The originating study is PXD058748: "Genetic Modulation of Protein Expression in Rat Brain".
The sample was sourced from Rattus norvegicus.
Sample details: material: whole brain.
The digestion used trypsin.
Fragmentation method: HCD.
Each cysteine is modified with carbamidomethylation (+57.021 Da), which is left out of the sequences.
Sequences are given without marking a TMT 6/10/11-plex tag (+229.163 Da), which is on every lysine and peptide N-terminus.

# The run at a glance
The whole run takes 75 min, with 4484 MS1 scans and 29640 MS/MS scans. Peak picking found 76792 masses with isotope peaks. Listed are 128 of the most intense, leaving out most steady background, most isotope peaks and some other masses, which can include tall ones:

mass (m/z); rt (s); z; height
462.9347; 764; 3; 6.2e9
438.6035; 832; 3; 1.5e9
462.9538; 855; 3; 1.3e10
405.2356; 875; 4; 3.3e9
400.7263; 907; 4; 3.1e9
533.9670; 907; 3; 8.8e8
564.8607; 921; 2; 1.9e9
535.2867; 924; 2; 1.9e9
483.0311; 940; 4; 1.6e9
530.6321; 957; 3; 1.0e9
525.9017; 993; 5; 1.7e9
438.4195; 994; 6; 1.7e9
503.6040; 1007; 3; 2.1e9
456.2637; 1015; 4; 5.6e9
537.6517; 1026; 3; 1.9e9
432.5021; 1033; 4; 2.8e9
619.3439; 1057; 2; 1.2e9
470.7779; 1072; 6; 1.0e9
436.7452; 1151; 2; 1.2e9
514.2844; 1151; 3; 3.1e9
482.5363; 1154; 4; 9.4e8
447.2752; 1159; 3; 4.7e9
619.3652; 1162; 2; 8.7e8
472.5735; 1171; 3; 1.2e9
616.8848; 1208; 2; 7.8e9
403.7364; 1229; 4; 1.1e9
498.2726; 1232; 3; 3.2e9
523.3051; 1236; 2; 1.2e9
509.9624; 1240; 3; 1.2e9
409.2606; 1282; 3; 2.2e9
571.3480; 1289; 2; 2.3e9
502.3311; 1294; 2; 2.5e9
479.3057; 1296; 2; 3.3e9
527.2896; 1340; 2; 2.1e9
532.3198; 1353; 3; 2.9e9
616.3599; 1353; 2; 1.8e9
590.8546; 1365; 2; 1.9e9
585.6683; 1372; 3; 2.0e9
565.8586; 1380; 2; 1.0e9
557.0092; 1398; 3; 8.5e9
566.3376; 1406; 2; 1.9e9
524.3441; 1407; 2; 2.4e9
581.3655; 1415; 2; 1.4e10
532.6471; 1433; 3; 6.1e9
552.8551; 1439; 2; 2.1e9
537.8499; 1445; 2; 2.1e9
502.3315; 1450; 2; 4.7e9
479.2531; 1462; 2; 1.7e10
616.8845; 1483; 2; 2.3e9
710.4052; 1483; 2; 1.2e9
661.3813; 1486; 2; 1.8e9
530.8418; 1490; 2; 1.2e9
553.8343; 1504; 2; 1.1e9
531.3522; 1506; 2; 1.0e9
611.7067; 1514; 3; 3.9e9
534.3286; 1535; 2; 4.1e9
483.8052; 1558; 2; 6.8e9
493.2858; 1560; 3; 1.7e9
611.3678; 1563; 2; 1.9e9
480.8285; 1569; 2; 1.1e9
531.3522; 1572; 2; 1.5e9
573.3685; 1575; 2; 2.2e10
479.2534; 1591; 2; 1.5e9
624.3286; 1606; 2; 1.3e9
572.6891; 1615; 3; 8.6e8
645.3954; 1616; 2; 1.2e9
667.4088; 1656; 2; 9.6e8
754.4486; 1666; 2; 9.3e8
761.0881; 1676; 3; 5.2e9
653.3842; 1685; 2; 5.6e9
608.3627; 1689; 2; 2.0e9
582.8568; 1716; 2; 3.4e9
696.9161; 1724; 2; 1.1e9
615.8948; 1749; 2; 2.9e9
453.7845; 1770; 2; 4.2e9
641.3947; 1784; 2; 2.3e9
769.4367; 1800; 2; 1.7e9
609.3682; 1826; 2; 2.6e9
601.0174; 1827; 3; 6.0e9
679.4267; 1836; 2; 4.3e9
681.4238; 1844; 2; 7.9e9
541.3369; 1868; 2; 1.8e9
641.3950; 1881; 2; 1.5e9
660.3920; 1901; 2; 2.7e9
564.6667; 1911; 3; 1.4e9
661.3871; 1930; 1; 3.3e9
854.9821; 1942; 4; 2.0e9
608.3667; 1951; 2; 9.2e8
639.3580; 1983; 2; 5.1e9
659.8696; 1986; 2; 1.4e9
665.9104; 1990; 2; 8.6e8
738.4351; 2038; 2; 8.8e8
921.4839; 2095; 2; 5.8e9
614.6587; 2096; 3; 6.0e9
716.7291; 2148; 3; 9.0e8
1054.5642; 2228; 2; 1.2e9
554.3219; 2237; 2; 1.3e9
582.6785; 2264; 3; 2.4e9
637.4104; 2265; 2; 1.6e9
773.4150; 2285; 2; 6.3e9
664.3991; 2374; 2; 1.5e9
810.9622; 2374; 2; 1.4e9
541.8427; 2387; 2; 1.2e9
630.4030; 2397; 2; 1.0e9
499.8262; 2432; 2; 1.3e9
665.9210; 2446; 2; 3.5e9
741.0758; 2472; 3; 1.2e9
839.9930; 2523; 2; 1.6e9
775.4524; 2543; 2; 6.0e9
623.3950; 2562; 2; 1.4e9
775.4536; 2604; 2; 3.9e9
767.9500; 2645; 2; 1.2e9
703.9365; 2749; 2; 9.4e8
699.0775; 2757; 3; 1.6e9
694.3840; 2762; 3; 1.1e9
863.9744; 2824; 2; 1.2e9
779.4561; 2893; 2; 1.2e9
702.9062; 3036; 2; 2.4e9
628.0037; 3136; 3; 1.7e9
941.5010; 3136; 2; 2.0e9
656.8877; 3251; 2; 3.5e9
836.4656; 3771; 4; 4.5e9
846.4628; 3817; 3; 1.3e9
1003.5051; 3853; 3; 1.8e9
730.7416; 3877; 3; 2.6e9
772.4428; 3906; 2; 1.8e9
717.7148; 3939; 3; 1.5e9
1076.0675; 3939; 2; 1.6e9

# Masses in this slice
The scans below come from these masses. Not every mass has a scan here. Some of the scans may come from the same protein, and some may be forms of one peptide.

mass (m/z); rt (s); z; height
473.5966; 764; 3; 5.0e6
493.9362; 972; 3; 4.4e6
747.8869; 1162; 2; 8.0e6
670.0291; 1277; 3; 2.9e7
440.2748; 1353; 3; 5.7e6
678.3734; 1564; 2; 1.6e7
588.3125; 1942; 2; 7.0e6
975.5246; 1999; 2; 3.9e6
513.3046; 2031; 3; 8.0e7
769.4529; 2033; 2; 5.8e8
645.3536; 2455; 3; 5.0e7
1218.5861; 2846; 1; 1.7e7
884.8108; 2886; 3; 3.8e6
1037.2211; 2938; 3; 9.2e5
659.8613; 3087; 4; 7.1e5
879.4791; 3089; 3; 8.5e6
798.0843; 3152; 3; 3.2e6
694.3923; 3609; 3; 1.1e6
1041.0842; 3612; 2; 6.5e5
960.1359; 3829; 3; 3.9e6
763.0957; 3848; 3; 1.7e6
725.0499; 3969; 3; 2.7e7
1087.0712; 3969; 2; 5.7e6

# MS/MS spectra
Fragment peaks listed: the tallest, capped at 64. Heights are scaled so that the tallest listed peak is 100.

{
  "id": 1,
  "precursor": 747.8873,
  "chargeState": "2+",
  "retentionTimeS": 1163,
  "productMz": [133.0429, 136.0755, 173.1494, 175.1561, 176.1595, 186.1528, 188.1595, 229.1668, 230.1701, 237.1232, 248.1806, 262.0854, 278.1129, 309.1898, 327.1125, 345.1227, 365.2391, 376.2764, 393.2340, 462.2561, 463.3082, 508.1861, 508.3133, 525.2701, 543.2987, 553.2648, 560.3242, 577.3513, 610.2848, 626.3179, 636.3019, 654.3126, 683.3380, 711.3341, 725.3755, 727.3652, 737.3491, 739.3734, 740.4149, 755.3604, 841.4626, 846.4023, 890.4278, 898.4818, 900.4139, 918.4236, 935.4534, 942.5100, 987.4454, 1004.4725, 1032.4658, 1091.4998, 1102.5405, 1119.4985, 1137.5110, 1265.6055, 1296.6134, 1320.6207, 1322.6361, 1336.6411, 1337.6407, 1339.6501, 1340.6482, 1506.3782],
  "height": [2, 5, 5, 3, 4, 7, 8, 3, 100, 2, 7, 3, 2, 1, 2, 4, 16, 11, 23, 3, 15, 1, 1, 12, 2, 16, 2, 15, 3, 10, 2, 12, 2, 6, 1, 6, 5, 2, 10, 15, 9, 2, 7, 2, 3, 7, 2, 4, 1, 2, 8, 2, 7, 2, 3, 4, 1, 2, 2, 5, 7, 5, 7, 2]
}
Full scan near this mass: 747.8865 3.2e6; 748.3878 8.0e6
Top hit: YCTTYNSK 99%
Source protein: Calcium-transporting ATPase type 2C member 1 (Atp2c1, Q64566)
Fragment annotation: 133.04 (immonium C(cam)) | 136.08 (immonium Y) | 230.17 (whole tag) | 262.09 (int. CT) | 278.11 (int. YN) | 365.24 (a1) | 376.28 (y1) | 393.23 (b1) | 463.31 (y2) | 525.27 (a2) | 553.26 (b2) | 560.32 (y3-NH3) | 577.35 (y3) | 626.32 (a3) | 636.30 (b3-H2O) | 654.31 (b3) | 727.37 (a4) | 737.35 (b4-H2O) | 739.37 (parent-NH3²⁺) | 740.41 (y4) | 755.36 (b4) | 841.46 (y5) | 890.43 (a5) | 900.41 (b5-H2O) | 918.42 (b5) | 942.51 (y6) | 1004.47 (a6) | 1032.47 (b6) | 1091.50 (a7) | 1102.54 (y7) | 1119.50 (b7)

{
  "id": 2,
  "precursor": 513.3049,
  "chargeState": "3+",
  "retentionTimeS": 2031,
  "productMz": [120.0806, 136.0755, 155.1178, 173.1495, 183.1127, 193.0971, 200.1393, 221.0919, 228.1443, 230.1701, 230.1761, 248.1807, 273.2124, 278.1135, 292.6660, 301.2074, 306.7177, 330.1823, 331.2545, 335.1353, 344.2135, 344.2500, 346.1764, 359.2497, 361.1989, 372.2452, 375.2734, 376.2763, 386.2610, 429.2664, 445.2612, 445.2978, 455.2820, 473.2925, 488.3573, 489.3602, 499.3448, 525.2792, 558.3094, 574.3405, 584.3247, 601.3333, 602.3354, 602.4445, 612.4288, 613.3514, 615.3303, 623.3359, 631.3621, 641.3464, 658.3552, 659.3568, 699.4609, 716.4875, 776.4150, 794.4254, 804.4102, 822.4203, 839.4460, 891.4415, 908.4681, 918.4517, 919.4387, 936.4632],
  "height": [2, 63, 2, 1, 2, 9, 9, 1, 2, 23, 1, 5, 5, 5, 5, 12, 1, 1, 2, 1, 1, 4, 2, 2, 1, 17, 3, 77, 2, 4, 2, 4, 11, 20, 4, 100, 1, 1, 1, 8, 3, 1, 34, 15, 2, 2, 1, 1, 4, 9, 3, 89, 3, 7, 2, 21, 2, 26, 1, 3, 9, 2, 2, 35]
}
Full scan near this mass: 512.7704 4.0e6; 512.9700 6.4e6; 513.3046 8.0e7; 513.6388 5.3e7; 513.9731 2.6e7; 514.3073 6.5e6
Top hit: AATEGYNILK 99%
Source protein: Isoaspartyl peptidase/L-asparaginase (Asrgl1, Q8VI04)
Fragment annotation: 136.08 (immonium Y) | 193.10 (int. GY-CO) | 221.09 (int. GY) | 230.17 (whole tag) | 273.21 (a1) | 278.11 (int. YN) | 301.21 (b1) | 335.14 (int. GYN) | 344.25 (a2) | 359.25 (y1-NH3) | 372.25 (b2) | 376.28 (y1) | 445.30 (a3) | 455.28 (b3-H2O) | 473.29 (b3) | 489.36 (y2) | 574.34 (a4) | 584.32 (b4-H2O) | 602.34 (b4) | 602.44 (y3) | 631.36 (a5) | 641.35 (b5-H2O) | 659.36 (b5) | 699.46 (y4-NH3) | 716.49 (y4) | 794.43 (a6) | 804.41 (b6-H2O) | 822.42 (b6) | 908.47 (a7) | 918.45 (b7-H2O) | 919.44 (b7-NH3) | 936.46 (b7)

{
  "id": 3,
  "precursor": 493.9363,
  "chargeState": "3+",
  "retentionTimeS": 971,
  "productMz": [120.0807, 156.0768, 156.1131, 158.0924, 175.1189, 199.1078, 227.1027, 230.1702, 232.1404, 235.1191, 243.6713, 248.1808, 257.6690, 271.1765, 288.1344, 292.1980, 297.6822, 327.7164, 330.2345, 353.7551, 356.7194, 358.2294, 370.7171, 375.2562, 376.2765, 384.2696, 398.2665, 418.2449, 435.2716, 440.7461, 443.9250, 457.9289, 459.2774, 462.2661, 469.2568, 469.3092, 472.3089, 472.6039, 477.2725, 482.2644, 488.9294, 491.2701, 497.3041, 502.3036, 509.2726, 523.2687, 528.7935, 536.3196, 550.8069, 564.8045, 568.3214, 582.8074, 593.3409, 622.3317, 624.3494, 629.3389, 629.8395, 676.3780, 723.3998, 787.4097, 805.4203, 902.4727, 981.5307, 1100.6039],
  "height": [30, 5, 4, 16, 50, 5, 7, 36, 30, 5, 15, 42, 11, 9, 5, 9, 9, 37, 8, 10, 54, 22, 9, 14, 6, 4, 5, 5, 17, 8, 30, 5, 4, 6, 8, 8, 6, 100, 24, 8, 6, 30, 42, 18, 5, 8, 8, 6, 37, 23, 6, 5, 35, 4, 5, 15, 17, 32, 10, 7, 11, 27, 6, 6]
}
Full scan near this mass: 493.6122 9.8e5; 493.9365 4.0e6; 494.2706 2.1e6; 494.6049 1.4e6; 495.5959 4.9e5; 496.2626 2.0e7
Top hit: QRPEM[+15.9949]GTFLR 99%
Source protein: Transmembrane protein 245 (Tmem245, D3ZXD8)
Fragment annotation: 120.08 (immonium F) | 158.09 (y1-NH3) | 175.12 (y1) | 230.17 (whole tag) | 257.67 (b2²⁺) | 271.18 (y2-NH3) | 297.68 (b3-NH3²⁺) | 330.23 (a1) | 358.23 (b1) | 370.72 (b4²⁺) | 418.24 (y3-NH3) | 435.27 (y3) | 472.60 (parent-CH4SO³⁺) | 497.30 (b2-NH3) | 523.27 (b7²⁺) | 536.32 (y4) | 593.34 (y5) | 676.38 (y6-CH4SO) | 723.40 (b4-NH3) | 805.42 (y7-CH4SO) | 902.47 (y8-CH4SO) | 981.53 (b7-CH4SO)

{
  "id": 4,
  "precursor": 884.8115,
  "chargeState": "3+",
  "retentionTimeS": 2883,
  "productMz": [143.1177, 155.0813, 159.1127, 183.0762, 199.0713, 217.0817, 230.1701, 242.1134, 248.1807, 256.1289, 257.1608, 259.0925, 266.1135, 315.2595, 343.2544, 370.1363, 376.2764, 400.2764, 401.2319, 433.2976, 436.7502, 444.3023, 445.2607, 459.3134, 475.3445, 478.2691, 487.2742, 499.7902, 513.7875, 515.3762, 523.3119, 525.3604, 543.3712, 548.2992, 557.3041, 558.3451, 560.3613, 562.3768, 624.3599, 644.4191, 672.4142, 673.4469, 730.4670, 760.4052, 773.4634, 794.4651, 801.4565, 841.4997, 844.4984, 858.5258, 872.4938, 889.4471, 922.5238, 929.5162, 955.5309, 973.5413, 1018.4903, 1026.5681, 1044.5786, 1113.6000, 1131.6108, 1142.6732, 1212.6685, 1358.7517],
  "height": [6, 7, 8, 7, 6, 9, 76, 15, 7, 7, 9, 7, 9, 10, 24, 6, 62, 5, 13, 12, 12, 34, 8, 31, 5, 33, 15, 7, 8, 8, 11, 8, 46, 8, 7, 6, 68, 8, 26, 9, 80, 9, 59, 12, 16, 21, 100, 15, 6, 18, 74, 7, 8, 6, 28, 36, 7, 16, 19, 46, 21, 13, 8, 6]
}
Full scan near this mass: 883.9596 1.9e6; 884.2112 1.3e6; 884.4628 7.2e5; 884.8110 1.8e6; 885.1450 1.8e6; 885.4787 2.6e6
Top hit: LTVEEATASVSEGGGLQGITM[+15.9949]K 99%
Source protein: Calcium dependent secretion activator 2 (Cadps2, A0A8I6GDI0)
Fragment annotation: 199.07 (int. SE-H2O) | 217.08 (int. SE) | 230.17 (whole tag) | 259.09 (int. EE) | 315.26 (a1) | 343.25 (b1) | 376.28 (y1) | 444.30 (b2) | 459.31 (y2-CH4SO) | 515.38 (a3) | 523.31 (y2) | 525.36 (b3-H2O) | 543.37 (b3) | 560.36 (y3-CH4SO) | 624.36 (y3) | 644.42 (a4) | 672.41 (b4) | 673.45 (y4-CH4SO) | 730.47 (y5-CH4SO) | 773.46 (a5) | 794.47 (y5) | 801.46 (b5) | 844.50 (a6) | 858.53 (y6-CH4SO) | 872.49 (b6) | 922.52 (y6) | 955.53 (b7-H2O) | 973.54 (b7) | 1026.57 (b8-H2O) | 1044.58 (b8) | 1113.60 (b9-H2O) | 1131.61 (b9) | 1142.67 (y10-CH4SO) | 1212.67 (b10-H2O) | 1358.75 (y12-CH4SO)

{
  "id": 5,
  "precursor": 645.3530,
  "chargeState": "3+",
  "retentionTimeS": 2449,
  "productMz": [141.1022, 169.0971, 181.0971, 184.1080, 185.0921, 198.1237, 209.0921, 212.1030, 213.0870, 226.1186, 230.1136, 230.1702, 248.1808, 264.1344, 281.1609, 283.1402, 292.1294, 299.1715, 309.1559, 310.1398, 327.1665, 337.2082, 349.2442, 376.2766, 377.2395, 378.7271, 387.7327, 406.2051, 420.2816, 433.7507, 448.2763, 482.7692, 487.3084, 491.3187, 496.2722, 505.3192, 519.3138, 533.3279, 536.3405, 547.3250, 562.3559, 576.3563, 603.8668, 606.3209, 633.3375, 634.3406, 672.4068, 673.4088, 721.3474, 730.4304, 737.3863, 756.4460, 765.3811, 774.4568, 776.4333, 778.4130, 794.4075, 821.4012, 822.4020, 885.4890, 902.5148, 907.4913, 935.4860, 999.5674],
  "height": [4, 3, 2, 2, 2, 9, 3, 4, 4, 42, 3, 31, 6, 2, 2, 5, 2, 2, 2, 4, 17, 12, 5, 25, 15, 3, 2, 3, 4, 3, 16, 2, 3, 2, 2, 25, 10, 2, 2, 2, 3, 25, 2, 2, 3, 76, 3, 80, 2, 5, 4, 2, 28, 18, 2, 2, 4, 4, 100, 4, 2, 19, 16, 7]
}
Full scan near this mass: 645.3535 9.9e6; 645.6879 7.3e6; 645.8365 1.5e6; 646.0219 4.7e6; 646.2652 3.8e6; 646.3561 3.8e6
Top hit: FAADMGIPQTPAEK 99%
Source protein: Isoaspartyl peptidase/L-asparaginase (Asrgl1, Q8VI04)
Fragment annotation: 141.10 (int. PA-CO) | 169.10 (int. PA) | 198.12 (int. PQ-CO) | 212.10 (int. QT-H2O) | 226.12 (int. PQ) | 230.11 (int. QT) | 230.17 (whole tag) | 309.16 (int. PQT-H2O) | 327.17 (int. PQT) | 337.21 (y4²⁺) | 349.24 (a1) | 376.28 (y1) | 377.24 (b1) | 378.73 (y5-H2O²⁺) | 387.73 (y5²⁺) | 420.28 (a2) | 448.28 (b2) | 487.31 (y2-H2O) | 491.32 (a3) | 505.32 (y2) | 519.31 (b3) | 576.36 (y3) | 634.34 (b4) | 673.41 (y4) | 737.39 (a5) | 756.45 (y5-H2O) | 765.38 (b5) | 774.46 (y5) | 794.41 (a6) | 822.40 (b6) | 885.49 (y6-NH3) | 902.51 (y6) | 907.49 (a7) | 935.49 (b7) | 999.57 (y7)

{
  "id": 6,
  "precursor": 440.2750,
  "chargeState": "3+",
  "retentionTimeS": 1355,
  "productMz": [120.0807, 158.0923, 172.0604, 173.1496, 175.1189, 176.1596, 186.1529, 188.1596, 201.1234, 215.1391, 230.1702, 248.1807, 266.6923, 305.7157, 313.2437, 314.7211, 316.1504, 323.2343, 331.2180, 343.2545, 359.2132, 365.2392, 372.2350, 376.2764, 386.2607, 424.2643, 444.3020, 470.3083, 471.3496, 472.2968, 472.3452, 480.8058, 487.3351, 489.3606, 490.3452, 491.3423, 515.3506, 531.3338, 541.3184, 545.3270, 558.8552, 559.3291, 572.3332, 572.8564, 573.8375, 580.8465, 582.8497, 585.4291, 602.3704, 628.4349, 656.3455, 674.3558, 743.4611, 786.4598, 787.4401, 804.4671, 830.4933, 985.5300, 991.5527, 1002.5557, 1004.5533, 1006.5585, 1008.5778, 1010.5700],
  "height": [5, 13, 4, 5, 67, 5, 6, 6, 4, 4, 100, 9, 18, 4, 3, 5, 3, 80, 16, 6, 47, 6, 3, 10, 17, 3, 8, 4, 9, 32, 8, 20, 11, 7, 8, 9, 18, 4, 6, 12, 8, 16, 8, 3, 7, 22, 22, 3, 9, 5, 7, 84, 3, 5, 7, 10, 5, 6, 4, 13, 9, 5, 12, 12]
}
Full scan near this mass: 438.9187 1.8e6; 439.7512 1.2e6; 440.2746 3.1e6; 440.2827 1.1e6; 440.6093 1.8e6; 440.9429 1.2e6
Top hit: ELSDLKR 60%; alternatively EISDIKR 35%
Leucine and isoleucine cannot be told apart here.
Source protein: FRY microtubule binding protein (Fry, A0A096MKB4)
Fragment annotation, taking the likeliest candidate: 158.09 (y1-NH3) | 175.12 (y1) | 201.12 (int. LS) | 230.17 (whole tag) | 266.69 (y2²⁺) | 314.72 (y3-NH3²⁺) | 316.15 (int. LSD) | 323.23 (y3²⁺) | 331.22 (a1) | 359.21 (b1) | 372.24 (y4-NH3²⁺) | 424.26 (y5²⁺) | 444.30 (a2) | 471.35 (int. LK) | 472.30 (b2) | 480.81 (y6²⁺) | 515.35 (y2-NH3) | 531.33 (a3) | 541.32 (b3-H2O) | 559.33 (b3) | 572.86 (b6²⁺) | 628.43 (y3-NH3) | 656.35 (b4-H2O) | 674.36 (b4) | 743.46 (y4-NH3) | 787.44 (b5) | 830.49 (y5-NH3)

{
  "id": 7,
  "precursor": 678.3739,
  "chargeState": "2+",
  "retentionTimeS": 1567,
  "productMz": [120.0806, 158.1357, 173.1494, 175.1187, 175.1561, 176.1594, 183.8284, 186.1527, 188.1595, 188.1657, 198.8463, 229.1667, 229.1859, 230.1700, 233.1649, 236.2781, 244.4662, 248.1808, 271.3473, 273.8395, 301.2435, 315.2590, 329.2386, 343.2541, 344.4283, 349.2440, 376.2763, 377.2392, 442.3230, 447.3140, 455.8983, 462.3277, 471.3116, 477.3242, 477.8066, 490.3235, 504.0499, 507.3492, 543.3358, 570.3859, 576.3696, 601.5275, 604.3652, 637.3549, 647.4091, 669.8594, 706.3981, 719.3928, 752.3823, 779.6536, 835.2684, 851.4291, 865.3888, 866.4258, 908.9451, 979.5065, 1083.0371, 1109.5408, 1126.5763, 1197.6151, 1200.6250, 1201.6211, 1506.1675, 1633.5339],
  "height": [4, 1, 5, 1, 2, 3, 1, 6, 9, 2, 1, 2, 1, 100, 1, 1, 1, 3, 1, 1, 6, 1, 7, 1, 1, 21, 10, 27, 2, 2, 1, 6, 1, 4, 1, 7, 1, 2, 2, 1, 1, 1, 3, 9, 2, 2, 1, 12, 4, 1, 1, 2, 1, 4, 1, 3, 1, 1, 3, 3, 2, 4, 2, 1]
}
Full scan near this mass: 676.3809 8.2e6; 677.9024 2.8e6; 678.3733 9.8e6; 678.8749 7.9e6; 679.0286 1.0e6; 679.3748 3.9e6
Top hit: FINDCTK 99%
Source protein: E3 UFM1-protein ligase 1 (Ufl1, B2GV24)
Fragment annotation: 120.08 (immonium F) | 230.17 (whole tag) | 349.24 (a1) | 376.28 (y1) | 377.24 (b1) | 462.33 (a2) | 477.32 (y2) | 490.32 (b2) | 576.37 (a3) | 604.37 (b3) | 637.35 (y3) | 669.86 (parent-NH3²⁺) | 719.39 (b4) | 752.38 (y4) | 866.43 (y5) | 979.51 (y6)

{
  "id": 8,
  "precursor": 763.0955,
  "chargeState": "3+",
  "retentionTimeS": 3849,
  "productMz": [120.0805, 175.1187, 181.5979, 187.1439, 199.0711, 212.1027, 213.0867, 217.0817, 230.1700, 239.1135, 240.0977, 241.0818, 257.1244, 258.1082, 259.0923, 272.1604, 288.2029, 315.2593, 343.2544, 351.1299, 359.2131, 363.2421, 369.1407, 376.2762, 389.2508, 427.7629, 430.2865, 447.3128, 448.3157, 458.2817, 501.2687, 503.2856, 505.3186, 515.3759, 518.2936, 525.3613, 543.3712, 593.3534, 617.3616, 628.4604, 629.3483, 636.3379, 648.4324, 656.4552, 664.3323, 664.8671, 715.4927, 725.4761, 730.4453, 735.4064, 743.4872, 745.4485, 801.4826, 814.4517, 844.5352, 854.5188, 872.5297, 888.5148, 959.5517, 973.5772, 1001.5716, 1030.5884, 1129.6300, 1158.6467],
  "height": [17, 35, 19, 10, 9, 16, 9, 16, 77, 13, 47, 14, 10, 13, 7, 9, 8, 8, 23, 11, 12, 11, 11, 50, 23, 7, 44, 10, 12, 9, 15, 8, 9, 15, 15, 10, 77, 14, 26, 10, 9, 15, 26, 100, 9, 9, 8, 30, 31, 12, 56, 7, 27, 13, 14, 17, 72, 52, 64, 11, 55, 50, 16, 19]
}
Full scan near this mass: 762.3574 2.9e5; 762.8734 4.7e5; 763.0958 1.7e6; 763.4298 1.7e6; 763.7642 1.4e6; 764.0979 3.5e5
Top hit: LSLLSEEQQAASALVETIR 99%
Source protein: DENN domain containing 4C (Dennd4c, A0ABK0L1E9)
Fragment annotation: 175.12 (y1) | 199.07 (int. SE-H2O) | 217.08 (int. SE) | 230.17 (whole tag) | 240.10 (int. EQ-H2O) | 241.08 (int. EE-H2O) | 257.12 (int. QQ) | 258.11 (int. EQ) | 259.09 (int. EE) | 272.16 (int. SAL) | 288.20 (y2) | 315.26 (a1) | 343.25 (b1) | 389.25 (y3) | 430.29 (b2) | 501.27 (y4-NH3) | 515.38 (a3) | 518.29 (y4) | 525.36 (b3-H2O) | 543.37 (b3) | 617.36 (y5) | 628.46 (a4) | 656.46 (b4) | 715.49 (a5) | 725.48 (b5-H2O) | 730.45 (y6) | 743.49 (b5) | 801.48 (y7) | 844.54 (a6) | 854.52 (b6-H2O) | 872.53 (b6) | 888.51 (y8) | 959.55 (y9) | 973.58 (a7) | 1001.57 (b7) | 1030.59 (y10) | 1129.63 (b8) | 1158.65 (y11)

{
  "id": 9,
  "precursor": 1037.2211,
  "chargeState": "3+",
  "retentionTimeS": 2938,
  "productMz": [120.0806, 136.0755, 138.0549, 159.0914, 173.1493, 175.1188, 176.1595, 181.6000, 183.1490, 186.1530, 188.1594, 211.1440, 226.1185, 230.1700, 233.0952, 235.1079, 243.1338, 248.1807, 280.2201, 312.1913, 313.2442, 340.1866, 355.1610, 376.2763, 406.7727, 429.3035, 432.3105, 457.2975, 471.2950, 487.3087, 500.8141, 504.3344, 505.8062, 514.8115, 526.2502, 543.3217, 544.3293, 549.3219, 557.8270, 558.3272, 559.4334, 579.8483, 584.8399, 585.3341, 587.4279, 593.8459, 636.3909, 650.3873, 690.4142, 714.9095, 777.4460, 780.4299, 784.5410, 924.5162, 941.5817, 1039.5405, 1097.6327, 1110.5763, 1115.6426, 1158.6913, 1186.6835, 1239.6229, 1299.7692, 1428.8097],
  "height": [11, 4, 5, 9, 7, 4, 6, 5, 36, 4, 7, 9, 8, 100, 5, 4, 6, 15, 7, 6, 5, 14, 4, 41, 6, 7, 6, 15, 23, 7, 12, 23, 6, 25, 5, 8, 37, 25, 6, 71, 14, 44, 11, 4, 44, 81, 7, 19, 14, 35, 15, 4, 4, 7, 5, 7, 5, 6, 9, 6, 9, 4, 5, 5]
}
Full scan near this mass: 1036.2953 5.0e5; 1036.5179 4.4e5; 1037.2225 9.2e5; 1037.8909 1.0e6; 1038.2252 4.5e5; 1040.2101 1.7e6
Top hit: KPQESSAIEMTPIEADFSWQK 99%
Source protein: DENN domain containing 4C (Dennd4c, A0ABK0L1E9)
Fragment annotation: 120.08 (immonium F) | 159.09 (immonium W) | 183.15 (int. PI-CO) | 211.14 (int. PI) | 226.12 (int. PQ) | 230.17 (whole tag) | 233.10 (int. MT) | 235.11 (int. FS) | 243.13 (int. IE) | 312.19 (int. TPI) | 340.19 (int. PIE) | 355.16 (int. PQE) | 376.28 (y1) | 406.77 (b3²⁺) | 471.30 (b4²⁺) | 487.31 (y2-NH3) | 504.33 (y2) | 505.81 (b5-H2O²⁺) | 514.81 (b5²⁺) | 526.25 (int. PIEAD) | 549.32 (b6-H2O²⁺) | 558.33 (b6²⁺) | 559.43 (a1) | 584.84 (b7-H2O²⁺) | 585.33 (b7-NH3²⁺) | 587.43 (b1) | 593.85 (b7²⁺) | 650.39 (b8²⁺) | 690.41 (y3) | 714.91 (b9²⁺) | 777.45 (y4) | 780.43 (b10²⁺) | 784.54 (a3) | 924.52 (y5) | 941.58 (b4) | 1039.54 (y6) | 1097.63 (b6-H2O) | 1110.58 (y7) | 1115.64 (b6) | 1158.69 (a7) | 1186.68 (b7) | 1239.62 (y8) | 1299.77 (b8) | 1428.81 (b9)

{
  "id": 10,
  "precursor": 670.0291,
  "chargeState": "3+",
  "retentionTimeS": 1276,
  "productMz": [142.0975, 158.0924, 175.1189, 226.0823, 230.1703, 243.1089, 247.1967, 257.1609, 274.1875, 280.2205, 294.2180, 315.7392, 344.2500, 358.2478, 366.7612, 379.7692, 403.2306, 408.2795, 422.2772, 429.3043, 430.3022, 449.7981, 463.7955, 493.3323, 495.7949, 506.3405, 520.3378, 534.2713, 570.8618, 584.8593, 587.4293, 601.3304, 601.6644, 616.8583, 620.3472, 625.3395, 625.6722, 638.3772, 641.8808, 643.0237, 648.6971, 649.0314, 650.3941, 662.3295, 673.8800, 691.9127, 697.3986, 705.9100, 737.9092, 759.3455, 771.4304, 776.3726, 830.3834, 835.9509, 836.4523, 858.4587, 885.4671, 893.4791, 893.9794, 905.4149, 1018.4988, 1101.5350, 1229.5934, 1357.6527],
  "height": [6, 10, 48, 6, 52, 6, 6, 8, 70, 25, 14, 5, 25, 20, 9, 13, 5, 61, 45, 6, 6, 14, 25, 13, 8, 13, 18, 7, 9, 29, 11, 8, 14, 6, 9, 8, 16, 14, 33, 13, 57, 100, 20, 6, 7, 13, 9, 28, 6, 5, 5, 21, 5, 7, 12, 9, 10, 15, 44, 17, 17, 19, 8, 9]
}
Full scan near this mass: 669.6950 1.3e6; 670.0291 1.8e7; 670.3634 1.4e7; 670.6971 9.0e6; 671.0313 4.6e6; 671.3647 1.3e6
Top hit: KQQM[+15.9949]LENQMEVR 99%
Source protein: Spectrin beta chain (Sptbn1, A6JQC5)
Fragment annotation: 158.09 (y1-NH3) | 175.12 (y1) | 230.17 (whole tag) | 257.16 (y2-NH3) | 274.19 (y2) | 294.22 (b1²⁺) | 358.25 (b2²⁺) | 403.23 (y3) | 422.28 (b3²⁺) | 495.79 (b4²⁺) | 534.27 (y4) | 587.43 (b1) | 616.86 (b6²⁺) | 648.70 (parent-CH4SO³⁺) | 649.03 (parent-CH4SO³⁺ M+1) | 662.33 (y5) | 673.88 (b7²⁺) | 737.91 (b8²⁺) | 759.35 (y6-NH3) | 776.37 (y6) | 905.41 (y7) | 1018.50 (y8) | 1101.54 (y9-CH4SO) | 1229.59 (y10-CH4SO) | 1357.65 (y11-CH4SO)

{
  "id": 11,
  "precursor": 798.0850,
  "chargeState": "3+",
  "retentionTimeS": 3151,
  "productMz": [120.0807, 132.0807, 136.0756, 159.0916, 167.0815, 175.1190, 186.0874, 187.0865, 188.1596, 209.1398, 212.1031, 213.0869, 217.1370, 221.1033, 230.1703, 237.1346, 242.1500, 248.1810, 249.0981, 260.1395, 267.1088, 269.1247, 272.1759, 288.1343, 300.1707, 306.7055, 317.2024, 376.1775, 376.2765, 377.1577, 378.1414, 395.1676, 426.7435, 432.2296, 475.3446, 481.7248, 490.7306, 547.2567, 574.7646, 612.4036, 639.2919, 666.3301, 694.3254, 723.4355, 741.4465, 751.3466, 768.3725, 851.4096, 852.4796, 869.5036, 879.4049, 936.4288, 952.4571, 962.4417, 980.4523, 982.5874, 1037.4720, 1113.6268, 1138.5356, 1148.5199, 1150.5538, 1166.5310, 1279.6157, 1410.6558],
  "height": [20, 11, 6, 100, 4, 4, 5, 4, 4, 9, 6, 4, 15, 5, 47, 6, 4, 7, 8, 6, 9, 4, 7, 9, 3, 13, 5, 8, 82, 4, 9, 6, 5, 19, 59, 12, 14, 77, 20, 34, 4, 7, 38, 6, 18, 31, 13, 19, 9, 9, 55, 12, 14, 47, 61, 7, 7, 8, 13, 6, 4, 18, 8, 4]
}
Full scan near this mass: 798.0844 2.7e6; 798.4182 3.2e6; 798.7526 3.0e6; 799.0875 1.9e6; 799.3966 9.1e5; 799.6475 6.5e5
Top hit: SDDFGQTWIMIQEHVK 99%
Source protein: Sortilin-related receptor (Sorl1, P0DSP1)
Fragment annotation: 120.08 (immonium F) | 159.09 (immonium W) | 186.09 (int. GQ) | 209.14 (int. HV-CO) | 230.17 (whole tag) | 237.13 (int. HV) | 242.15 (int. IQ) | 249.10 (int. EH-H2O) | 260.14 (int. TW-CO) | 267.11 (int. EH) | 272.18 (int. WI-CO) | 288.13 (int. TW) | 300.17 (int. WI) | 306.71 (y3²⁺) | 317.20 (b1) | 376.28 (y1) | 377.16 (int. QEH-H2O) | 395.17 (int. QEH) | 426.74 (y5-NH3²⁺) | 432.23 (b2) | 475.34 (y2) | 547.26 (b3) | 612.40 (y3) | 666.33 (a4) | 694.33 (b4) | 723.44 (y4-H2O) | 741.45 (y4) | 751.35 (b5) | 851.41 (a6) | 852.48 (y5-NH3) | 869.50 (y5) | 879.40 (b6) | 952.46 (a7) | 962.44 (b7-H2O) | 980.45 (b7) | 982.59 (y6) | 1113.63 (y7) | 1138.54 (a8) | 1148.52 (b8-H2O) | 1166.53 (b8) | 1279.62 (b9) | 1410.66 (b10)

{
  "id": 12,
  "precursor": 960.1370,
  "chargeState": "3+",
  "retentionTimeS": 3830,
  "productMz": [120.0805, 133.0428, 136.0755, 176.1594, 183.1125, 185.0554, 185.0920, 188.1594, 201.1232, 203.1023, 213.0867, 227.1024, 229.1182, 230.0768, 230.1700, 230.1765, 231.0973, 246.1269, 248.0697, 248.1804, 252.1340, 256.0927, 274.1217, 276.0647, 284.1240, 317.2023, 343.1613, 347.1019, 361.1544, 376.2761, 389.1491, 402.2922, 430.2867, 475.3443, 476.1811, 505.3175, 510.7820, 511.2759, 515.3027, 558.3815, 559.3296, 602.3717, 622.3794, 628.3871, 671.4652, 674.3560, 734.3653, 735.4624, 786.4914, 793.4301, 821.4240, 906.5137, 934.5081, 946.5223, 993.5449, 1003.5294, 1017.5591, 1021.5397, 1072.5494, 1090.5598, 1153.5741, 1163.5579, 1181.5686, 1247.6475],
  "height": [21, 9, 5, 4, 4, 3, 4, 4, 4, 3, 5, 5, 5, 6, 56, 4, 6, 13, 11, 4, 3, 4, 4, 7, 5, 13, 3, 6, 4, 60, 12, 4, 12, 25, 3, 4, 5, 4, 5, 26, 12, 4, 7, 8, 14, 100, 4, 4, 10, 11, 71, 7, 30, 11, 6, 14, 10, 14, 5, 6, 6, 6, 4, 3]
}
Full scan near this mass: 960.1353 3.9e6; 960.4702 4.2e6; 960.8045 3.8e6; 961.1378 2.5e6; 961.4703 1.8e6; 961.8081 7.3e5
Top hit: SIEDFLSCLDSATEACDIM[+15.9949]VK 99%
Source protein: E3 UFM1-protein ligase 1 (Ufl1, B2GV24)
Fragment annotation: 120.08 (immonium F) | 133.04 (immonium C(cam)) | 183.11 (int. LS-H2O) | 201.12 (int. LS) | 203.10 (int. TE-CO) | 213.09 (int. TE-H2O) | 229.12 (int. LD) | 230.17 (whole tag) | 231.10 (int. TE) | 246.13 (int. CL-CO) | 248.07 (int. SC) | 274.12 (int. CL) | 276.06 (int. CD) | 317.20 (b1) | 347.10 (int. ACD) | 361.15 (int. LSC) | 376.28 (y1) | 389.15 (int. CLD) | 402.29 (a2) | 430.29 (b2) | 475.34 (y2) | 476.18 (int. SCLD) | 558.38 (y3-CH4SO) | 559.33 (b3) | 622.38 (y3) | 671.47 (y4-CH4SO) | 674.36 (b4) | 735.46 (y4) | 786.49 (y5-CH4SO) | 793.43 (a5) | 821.42 (b5) | 906.51 (a6) | 934.51 (b6) | 946.52 (y6-CH4SO) | 993.54 (a7) | 1003.53 (b7-H2O) | 1017.56 (y7-CH4SO) | 1021.54 (b7) | 1153.57 (a8) | 1163.56 (b8-H2O) | 1181.57 (b8) | 1247.65 (y9-CH4SO)

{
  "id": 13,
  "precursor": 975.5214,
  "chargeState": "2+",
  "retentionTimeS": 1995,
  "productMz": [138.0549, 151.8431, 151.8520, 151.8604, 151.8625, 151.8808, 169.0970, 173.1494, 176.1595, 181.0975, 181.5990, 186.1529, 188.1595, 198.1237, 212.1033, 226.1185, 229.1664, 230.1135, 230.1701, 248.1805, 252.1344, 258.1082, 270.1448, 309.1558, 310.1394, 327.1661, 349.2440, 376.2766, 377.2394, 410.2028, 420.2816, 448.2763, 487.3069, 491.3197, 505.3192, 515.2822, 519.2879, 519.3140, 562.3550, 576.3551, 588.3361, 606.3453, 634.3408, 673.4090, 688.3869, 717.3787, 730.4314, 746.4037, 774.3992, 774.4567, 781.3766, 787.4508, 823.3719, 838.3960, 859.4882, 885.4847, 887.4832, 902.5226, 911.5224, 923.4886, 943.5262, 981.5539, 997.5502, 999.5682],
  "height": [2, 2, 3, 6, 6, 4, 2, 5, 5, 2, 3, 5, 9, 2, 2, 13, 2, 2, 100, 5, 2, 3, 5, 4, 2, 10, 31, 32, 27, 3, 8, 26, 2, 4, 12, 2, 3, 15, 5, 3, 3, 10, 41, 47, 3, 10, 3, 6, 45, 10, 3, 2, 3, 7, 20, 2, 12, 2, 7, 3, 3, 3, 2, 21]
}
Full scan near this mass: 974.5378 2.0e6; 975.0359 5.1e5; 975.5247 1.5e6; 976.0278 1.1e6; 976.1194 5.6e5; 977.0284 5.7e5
Compared with scan 5, this peptide measures about 15.99 Da heavier. Shared peaks include that scan's b4, y1, y2, y3, y4, y5, y6 and y7. Moved by the same mass: scan 5's b5 to 781.38, b6 to 838.40.
Top hit: FAADM[+15.9949]GIPQTPAEK 99%
Source protein: Isoaspartyl peptidase/L-asparaginase (Asrgl1, Q8VI04)
Fragment annotation: 169.10 (int. PA) | 198.12 (int. PQ-CO) | 212.10 (int. QT-H2O) | 226.12 (int. PQ) | 230.11 (int. QT) | 230.17 (whole tag) | 252.13 (int. TPA-H2O) | 258.11 (int. AAD) | 270.14 (int. TPA) | 309.16 (int. PQT-H2O) | 327.17 (int. PQT) | 349.24 (a1) | 376.28 (y1) | 377.24 (b1) | 420.28 (a2) | 448.28 (b2) | 487.31 (y2-H2O) | 491.32 (a3) | 505.32 (y2) | 519.31 (b3) | 576.36 (y3) | 606.35 (a4) | 634.34 (b4) | 673.41 (y4) | 717.38 (b5-CH4SO) | 774.40 (b6-CH4SO) | 774.46 (y5) | 781.38 (b5) | 838.40 (b6) | 885.48 (y6-NH3) | 887.48 (b7-CH4SO) | 902.52 (y6) | 943.53 (parent-CH4SO²⁺) | 981.55 (y7-H2O) | 999.57 (y7)

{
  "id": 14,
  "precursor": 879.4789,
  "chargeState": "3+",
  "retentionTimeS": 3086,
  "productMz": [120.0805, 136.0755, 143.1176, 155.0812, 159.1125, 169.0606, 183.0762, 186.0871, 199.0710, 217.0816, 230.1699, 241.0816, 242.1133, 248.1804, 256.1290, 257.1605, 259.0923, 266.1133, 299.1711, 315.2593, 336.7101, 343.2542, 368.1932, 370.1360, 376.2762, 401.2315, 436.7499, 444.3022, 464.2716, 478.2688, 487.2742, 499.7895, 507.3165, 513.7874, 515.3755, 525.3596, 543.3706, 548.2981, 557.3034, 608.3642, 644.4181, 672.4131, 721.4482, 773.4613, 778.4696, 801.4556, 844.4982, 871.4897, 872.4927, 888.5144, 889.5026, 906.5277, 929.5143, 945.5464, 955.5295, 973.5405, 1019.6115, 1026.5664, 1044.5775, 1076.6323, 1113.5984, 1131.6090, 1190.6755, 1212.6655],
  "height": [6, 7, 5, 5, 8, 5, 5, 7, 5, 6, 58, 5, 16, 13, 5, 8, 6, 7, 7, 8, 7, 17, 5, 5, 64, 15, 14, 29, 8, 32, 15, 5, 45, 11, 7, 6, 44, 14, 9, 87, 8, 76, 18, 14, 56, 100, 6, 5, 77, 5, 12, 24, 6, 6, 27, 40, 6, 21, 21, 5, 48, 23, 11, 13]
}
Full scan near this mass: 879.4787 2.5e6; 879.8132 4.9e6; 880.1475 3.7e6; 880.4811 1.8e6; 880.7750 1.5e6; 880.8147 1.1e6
Compared with scan 4, the neutral mass is about 16.00 Da lighter. The peaks in common include scan 4's b3, b4, b5, b6, b7, b8, b9 and y1. Shifted by that mass: that scan's y2 to 507.32, y3 to 608.36, y5 to 778.47, y6 to 906.53.
Top hit: LTVEEATASVSEGGGLQGITMK 99%
Source protein: Calcium dependent secretion activator 2 (Cadps2, A0A8I6GDI0)
Fragment annotation: 186.09 (int. QG) | 199.07 (int. SE-H2O) | 217.08 (int. SE) | 230.17 (whole tag) | 241.08 (int. EE-H2O) | 259.09 (int. EE) | 299.17 (int. GLQ) | 315.26 (a1) | 343.25 (b1) | 376.28 (y1) | 444.30 (b2) | 507.32 (y2) | 515.38 (a3) | 525.36 (b3-H2O) | 543.37 (b3) | 608.36 (y3) | 644.42 (a4) | 672.41 (b4) | 721.45 (y4) | 773.46 (a5) | 778.47 (y5) | 801.46 (b5) | 844.50 (a6) | 872.49 (b6) | 888.51 (y6-H2O) | 889.50 (y6-NH3) | 906.53 (y6) | 945.55 (a7) | 955.53 (b7-H2O) | 973.54 (b7) | 1019.61 (y7) | 1026.57 (b8-H2O) | 1044.58 (b8) | 1076.63 (y8) | 1113.60 (b9-H2O) | 1131.61 (b9) | 1190.68 (y10) | 1212.67 (b10-H2O)

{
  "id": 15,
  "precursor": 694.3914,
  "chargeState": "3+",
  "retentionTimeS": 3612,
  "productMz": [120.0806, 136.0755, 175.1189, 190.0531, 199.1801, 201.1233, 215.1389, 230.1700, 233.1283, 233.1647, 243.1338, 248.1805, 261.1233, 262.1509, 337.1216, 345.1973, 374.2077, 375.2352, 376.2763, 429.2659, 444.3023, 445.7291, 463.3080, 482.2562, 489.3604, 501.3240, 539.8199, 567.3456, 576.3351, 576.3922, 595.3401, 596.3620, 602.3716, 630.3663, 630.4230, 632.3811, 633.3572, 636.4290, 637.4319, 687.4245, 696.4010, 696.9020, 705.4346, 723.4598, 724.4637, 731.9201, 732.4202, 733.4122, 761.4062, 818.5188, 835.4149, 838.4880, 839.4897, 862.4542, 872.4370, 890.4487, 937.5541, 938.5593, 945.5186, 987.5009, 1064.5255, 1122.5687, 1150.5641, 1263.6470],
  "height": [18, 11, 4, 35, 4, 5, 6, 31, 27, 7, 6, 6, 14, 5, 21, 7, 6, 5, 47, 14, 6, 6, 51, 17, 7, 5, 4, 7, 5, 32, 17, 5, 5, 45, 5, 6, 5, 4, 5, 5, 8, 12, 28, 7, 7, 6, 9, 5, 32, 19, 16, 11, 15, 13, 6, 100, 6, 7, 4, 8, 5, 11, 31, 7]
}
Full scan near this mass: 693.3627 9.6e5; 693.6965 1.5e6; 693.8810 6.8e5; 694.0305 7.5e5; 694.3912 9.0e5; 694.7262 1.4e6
Top hit: TLGEMEPYLLELSK 99%
Source protein: Diphthine--ammonia ligase (Dph6, Q5M9F5)
Fragment annotation: 136.08 (immonium Y) | 201.12 (int. LS) | 215.14 (int. LE-CO) | 230.17 (whole tag) | 233.13 (int. PY-CO) | 243.13 (int. LE) | 261.12 (int. PY) | 374.21 (int. PYL) | 376.28 (y1) | 444.30 (b2) | 463.31 (y2) | 501.32 (b3) | 576.39 (y3) | 596.36 (y8²⁺) | 602.37 (a4) | 630.37 (b4) | 687.42 (y4-H2O) | 705.43 (y4) | 733.41 (a5) | 761.41 (b5) | 818.52 (y5) | 862.45 (a6) | 872.44 (b6-H2O) | 890.45 (b6) | 987.50 (b7) | 1122.57 (a8) | 1150.56 (b8) | 1263.65 (b9)

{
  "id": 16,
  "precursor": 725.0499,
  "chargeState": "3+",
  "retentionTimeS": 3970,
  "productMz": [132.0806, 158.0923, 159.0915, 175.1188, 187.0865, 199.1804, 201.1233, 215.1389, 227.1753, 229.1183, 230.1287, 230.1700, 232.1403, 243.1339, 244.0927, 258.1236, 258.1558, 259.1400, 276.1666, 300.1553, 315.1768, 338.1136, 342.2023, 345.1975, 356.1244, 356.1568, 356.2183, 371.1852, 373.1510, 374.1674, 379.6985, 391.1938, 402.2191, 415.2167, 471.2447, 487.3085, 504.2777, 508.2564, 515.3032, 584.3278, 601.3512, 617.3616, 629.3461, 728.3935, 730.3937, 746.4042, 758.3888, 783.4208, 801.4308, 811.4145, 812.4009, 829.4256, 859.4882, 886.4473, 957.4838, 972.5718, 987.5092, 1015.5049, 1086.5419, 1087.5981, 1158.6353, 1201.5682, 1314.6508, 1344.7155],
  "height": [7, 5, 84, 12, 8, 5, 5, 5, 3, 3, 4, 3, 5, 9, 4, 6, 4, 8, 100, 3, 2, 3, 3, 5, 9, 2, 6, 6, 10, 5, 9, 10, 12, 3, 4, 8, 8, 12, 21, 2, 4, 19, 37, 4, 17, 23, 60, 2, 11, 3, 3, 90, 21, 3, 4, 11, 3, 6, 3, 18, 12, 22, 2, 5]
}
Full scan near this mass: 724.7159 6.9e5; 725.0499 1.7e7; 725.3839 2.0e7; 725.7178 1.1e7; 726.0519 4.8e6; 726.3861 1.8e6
Top hit: DGLNEAWADLLELIDTR 99%
Source protein: Spectrin beta chain (Sptbn1, A6JQC5)
Fragment annotation: 158.09 (y1-NH3) | 159.09 (immonium W) | 175.12 (y1) | 199.18 (int. LL-CO) | 201.12 (int. DL-CO) | 215.14 (int. LE-CO) | 227.18 (int. LL) | 229.12 (int. DL) | 230.13 (int. AW-CO) | 230.17 (whole tag) | 243.13 (int. LE) | 244.09 (int. NE) | 258.12 (int. AW) | 258.16 (y2-H2O) | 259.14 (y2-NH3) | 276.17 (y2) | 300.16 (int. ADL) | 342.20 (int. DLL) | 345.20 (b1) | 356.22 (int. LLE) | 373.15 (int. WAD) | 374.17 (y3-NH3) | 391.19 (y3) | 402.22 (b2) | 471.24 (int. DLLE) | 487.31 (a3) | 504.28 (y4) | 515.30 (b3) | 601.35 (a4) | 617.36 (y5) | 629.35 (b4) | 728.39 (y6-H2O) | 730.39 (a5) | 746.40 (y6) | 758.39 (b5) | 801.43 (a6) | 811.41 (b6-H2O) | 812.40 (b6-NH3) | 829.43 (b6) | 859.49 (y7) | 972.57 (y8) | 987.51 (a7) | 1015.50 (b7) | 1086.54 (b8) | 1087.60 (y9) | 1158.64 (y10) | 1201.57 (b9) | 1314.65 (b10) | 1344.72 (y11)

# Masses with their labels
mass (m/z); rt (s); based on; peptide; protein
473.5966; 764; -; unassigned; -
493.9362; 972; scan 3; QRPEM[+15.9949]GTFLR; Tmem245
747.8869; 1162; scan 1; YCTTYNSK; Atp2c1
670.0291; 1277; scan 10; KQQM[+15.9949]LENQMEVR; Sptbn1
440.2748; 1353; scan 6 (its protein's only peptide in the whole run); ELSDLKR (I or L uncertain); Fry (rests on one peptide)
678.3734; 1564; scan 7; FINDCTK; Ufl1
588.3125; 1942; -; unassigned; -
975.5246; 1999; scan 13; FAADM[+15.9949]GIPQTPAEK; Asrgl1
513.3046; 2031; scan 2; AATEGYNILK; Asrgl1
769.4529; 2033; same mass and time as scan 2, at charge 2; AATEGYNILK; Asrgl1
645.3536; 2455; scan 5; FAADMGIPQTPAEK; Asrgl1
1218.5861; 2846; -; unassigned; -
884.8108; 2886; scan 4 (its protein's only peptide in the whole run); LTVEEATASVSEGGGLQGITM[+15.9949]K; Cadps2 (rests on one peptide)
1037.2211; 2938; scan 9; KPQESSAIEMTPIEADFSWQK; Dennd4c
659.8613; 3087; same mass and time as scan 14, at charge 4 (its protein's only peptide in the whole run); LTVEEATASVSEGGGLQGITMK; Cadps2 (rests on one peptide)
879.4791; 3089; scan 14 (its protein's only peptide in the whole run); LTVEEATASVSEGGGLQGITMK; Cadps2 (rests on one peptide)
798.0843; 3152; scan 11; SDDFGQTWIMIQEHVK; Sorl1
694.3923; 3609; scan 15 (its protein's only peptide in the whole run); TLGEMEPYLLELSK; Dph6 (rests on one peptide)
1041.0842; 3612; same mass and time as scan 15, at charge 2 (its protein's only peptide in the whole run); TLGEMEPYLLELSK; Dph6 (rests on one peptide)
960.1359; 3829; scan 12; SIEDFLSCLDSATEACDIM[+15.9949]VK; Ufl1
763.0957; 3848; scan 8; LSLLSEEQQAASALVETIR; Dennd4c
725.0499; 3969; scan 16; DGLNEAWADLLELIDTR; Sptbn1
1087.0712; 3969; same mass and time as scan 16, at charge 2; DGLNEAWADLLELIDTR; Sptbn1

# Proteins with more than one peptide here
- Scans 2, 5 and 13: 2 peptides of Isoaspartyl peptidase/L-asparaginase (Asrgl1, Q8VI04). These scans cover residues 53-62 and 148-161 of its 333 residues.
- Scans 7 and 12: 2 peptides of E3 UFM1-protein ligase 1 (Ufl1, B2GV24). These scans cover residues 368-374 and 633-653 of its 793 residues.
- Scans 8 and 9: 2 peptides of DENN domain containing 4C (Dennd4c, A0ABK0L1E9). These scans cover residues 533-553 and 1840-1858 of its 1951 residues.
- Scans 10 and 16: 2 peptides of Spectrin beta chain (Sptbn1, A6JQC5). These scans cover residues 1421-1432 and 1781-1797 of its 2363 residues.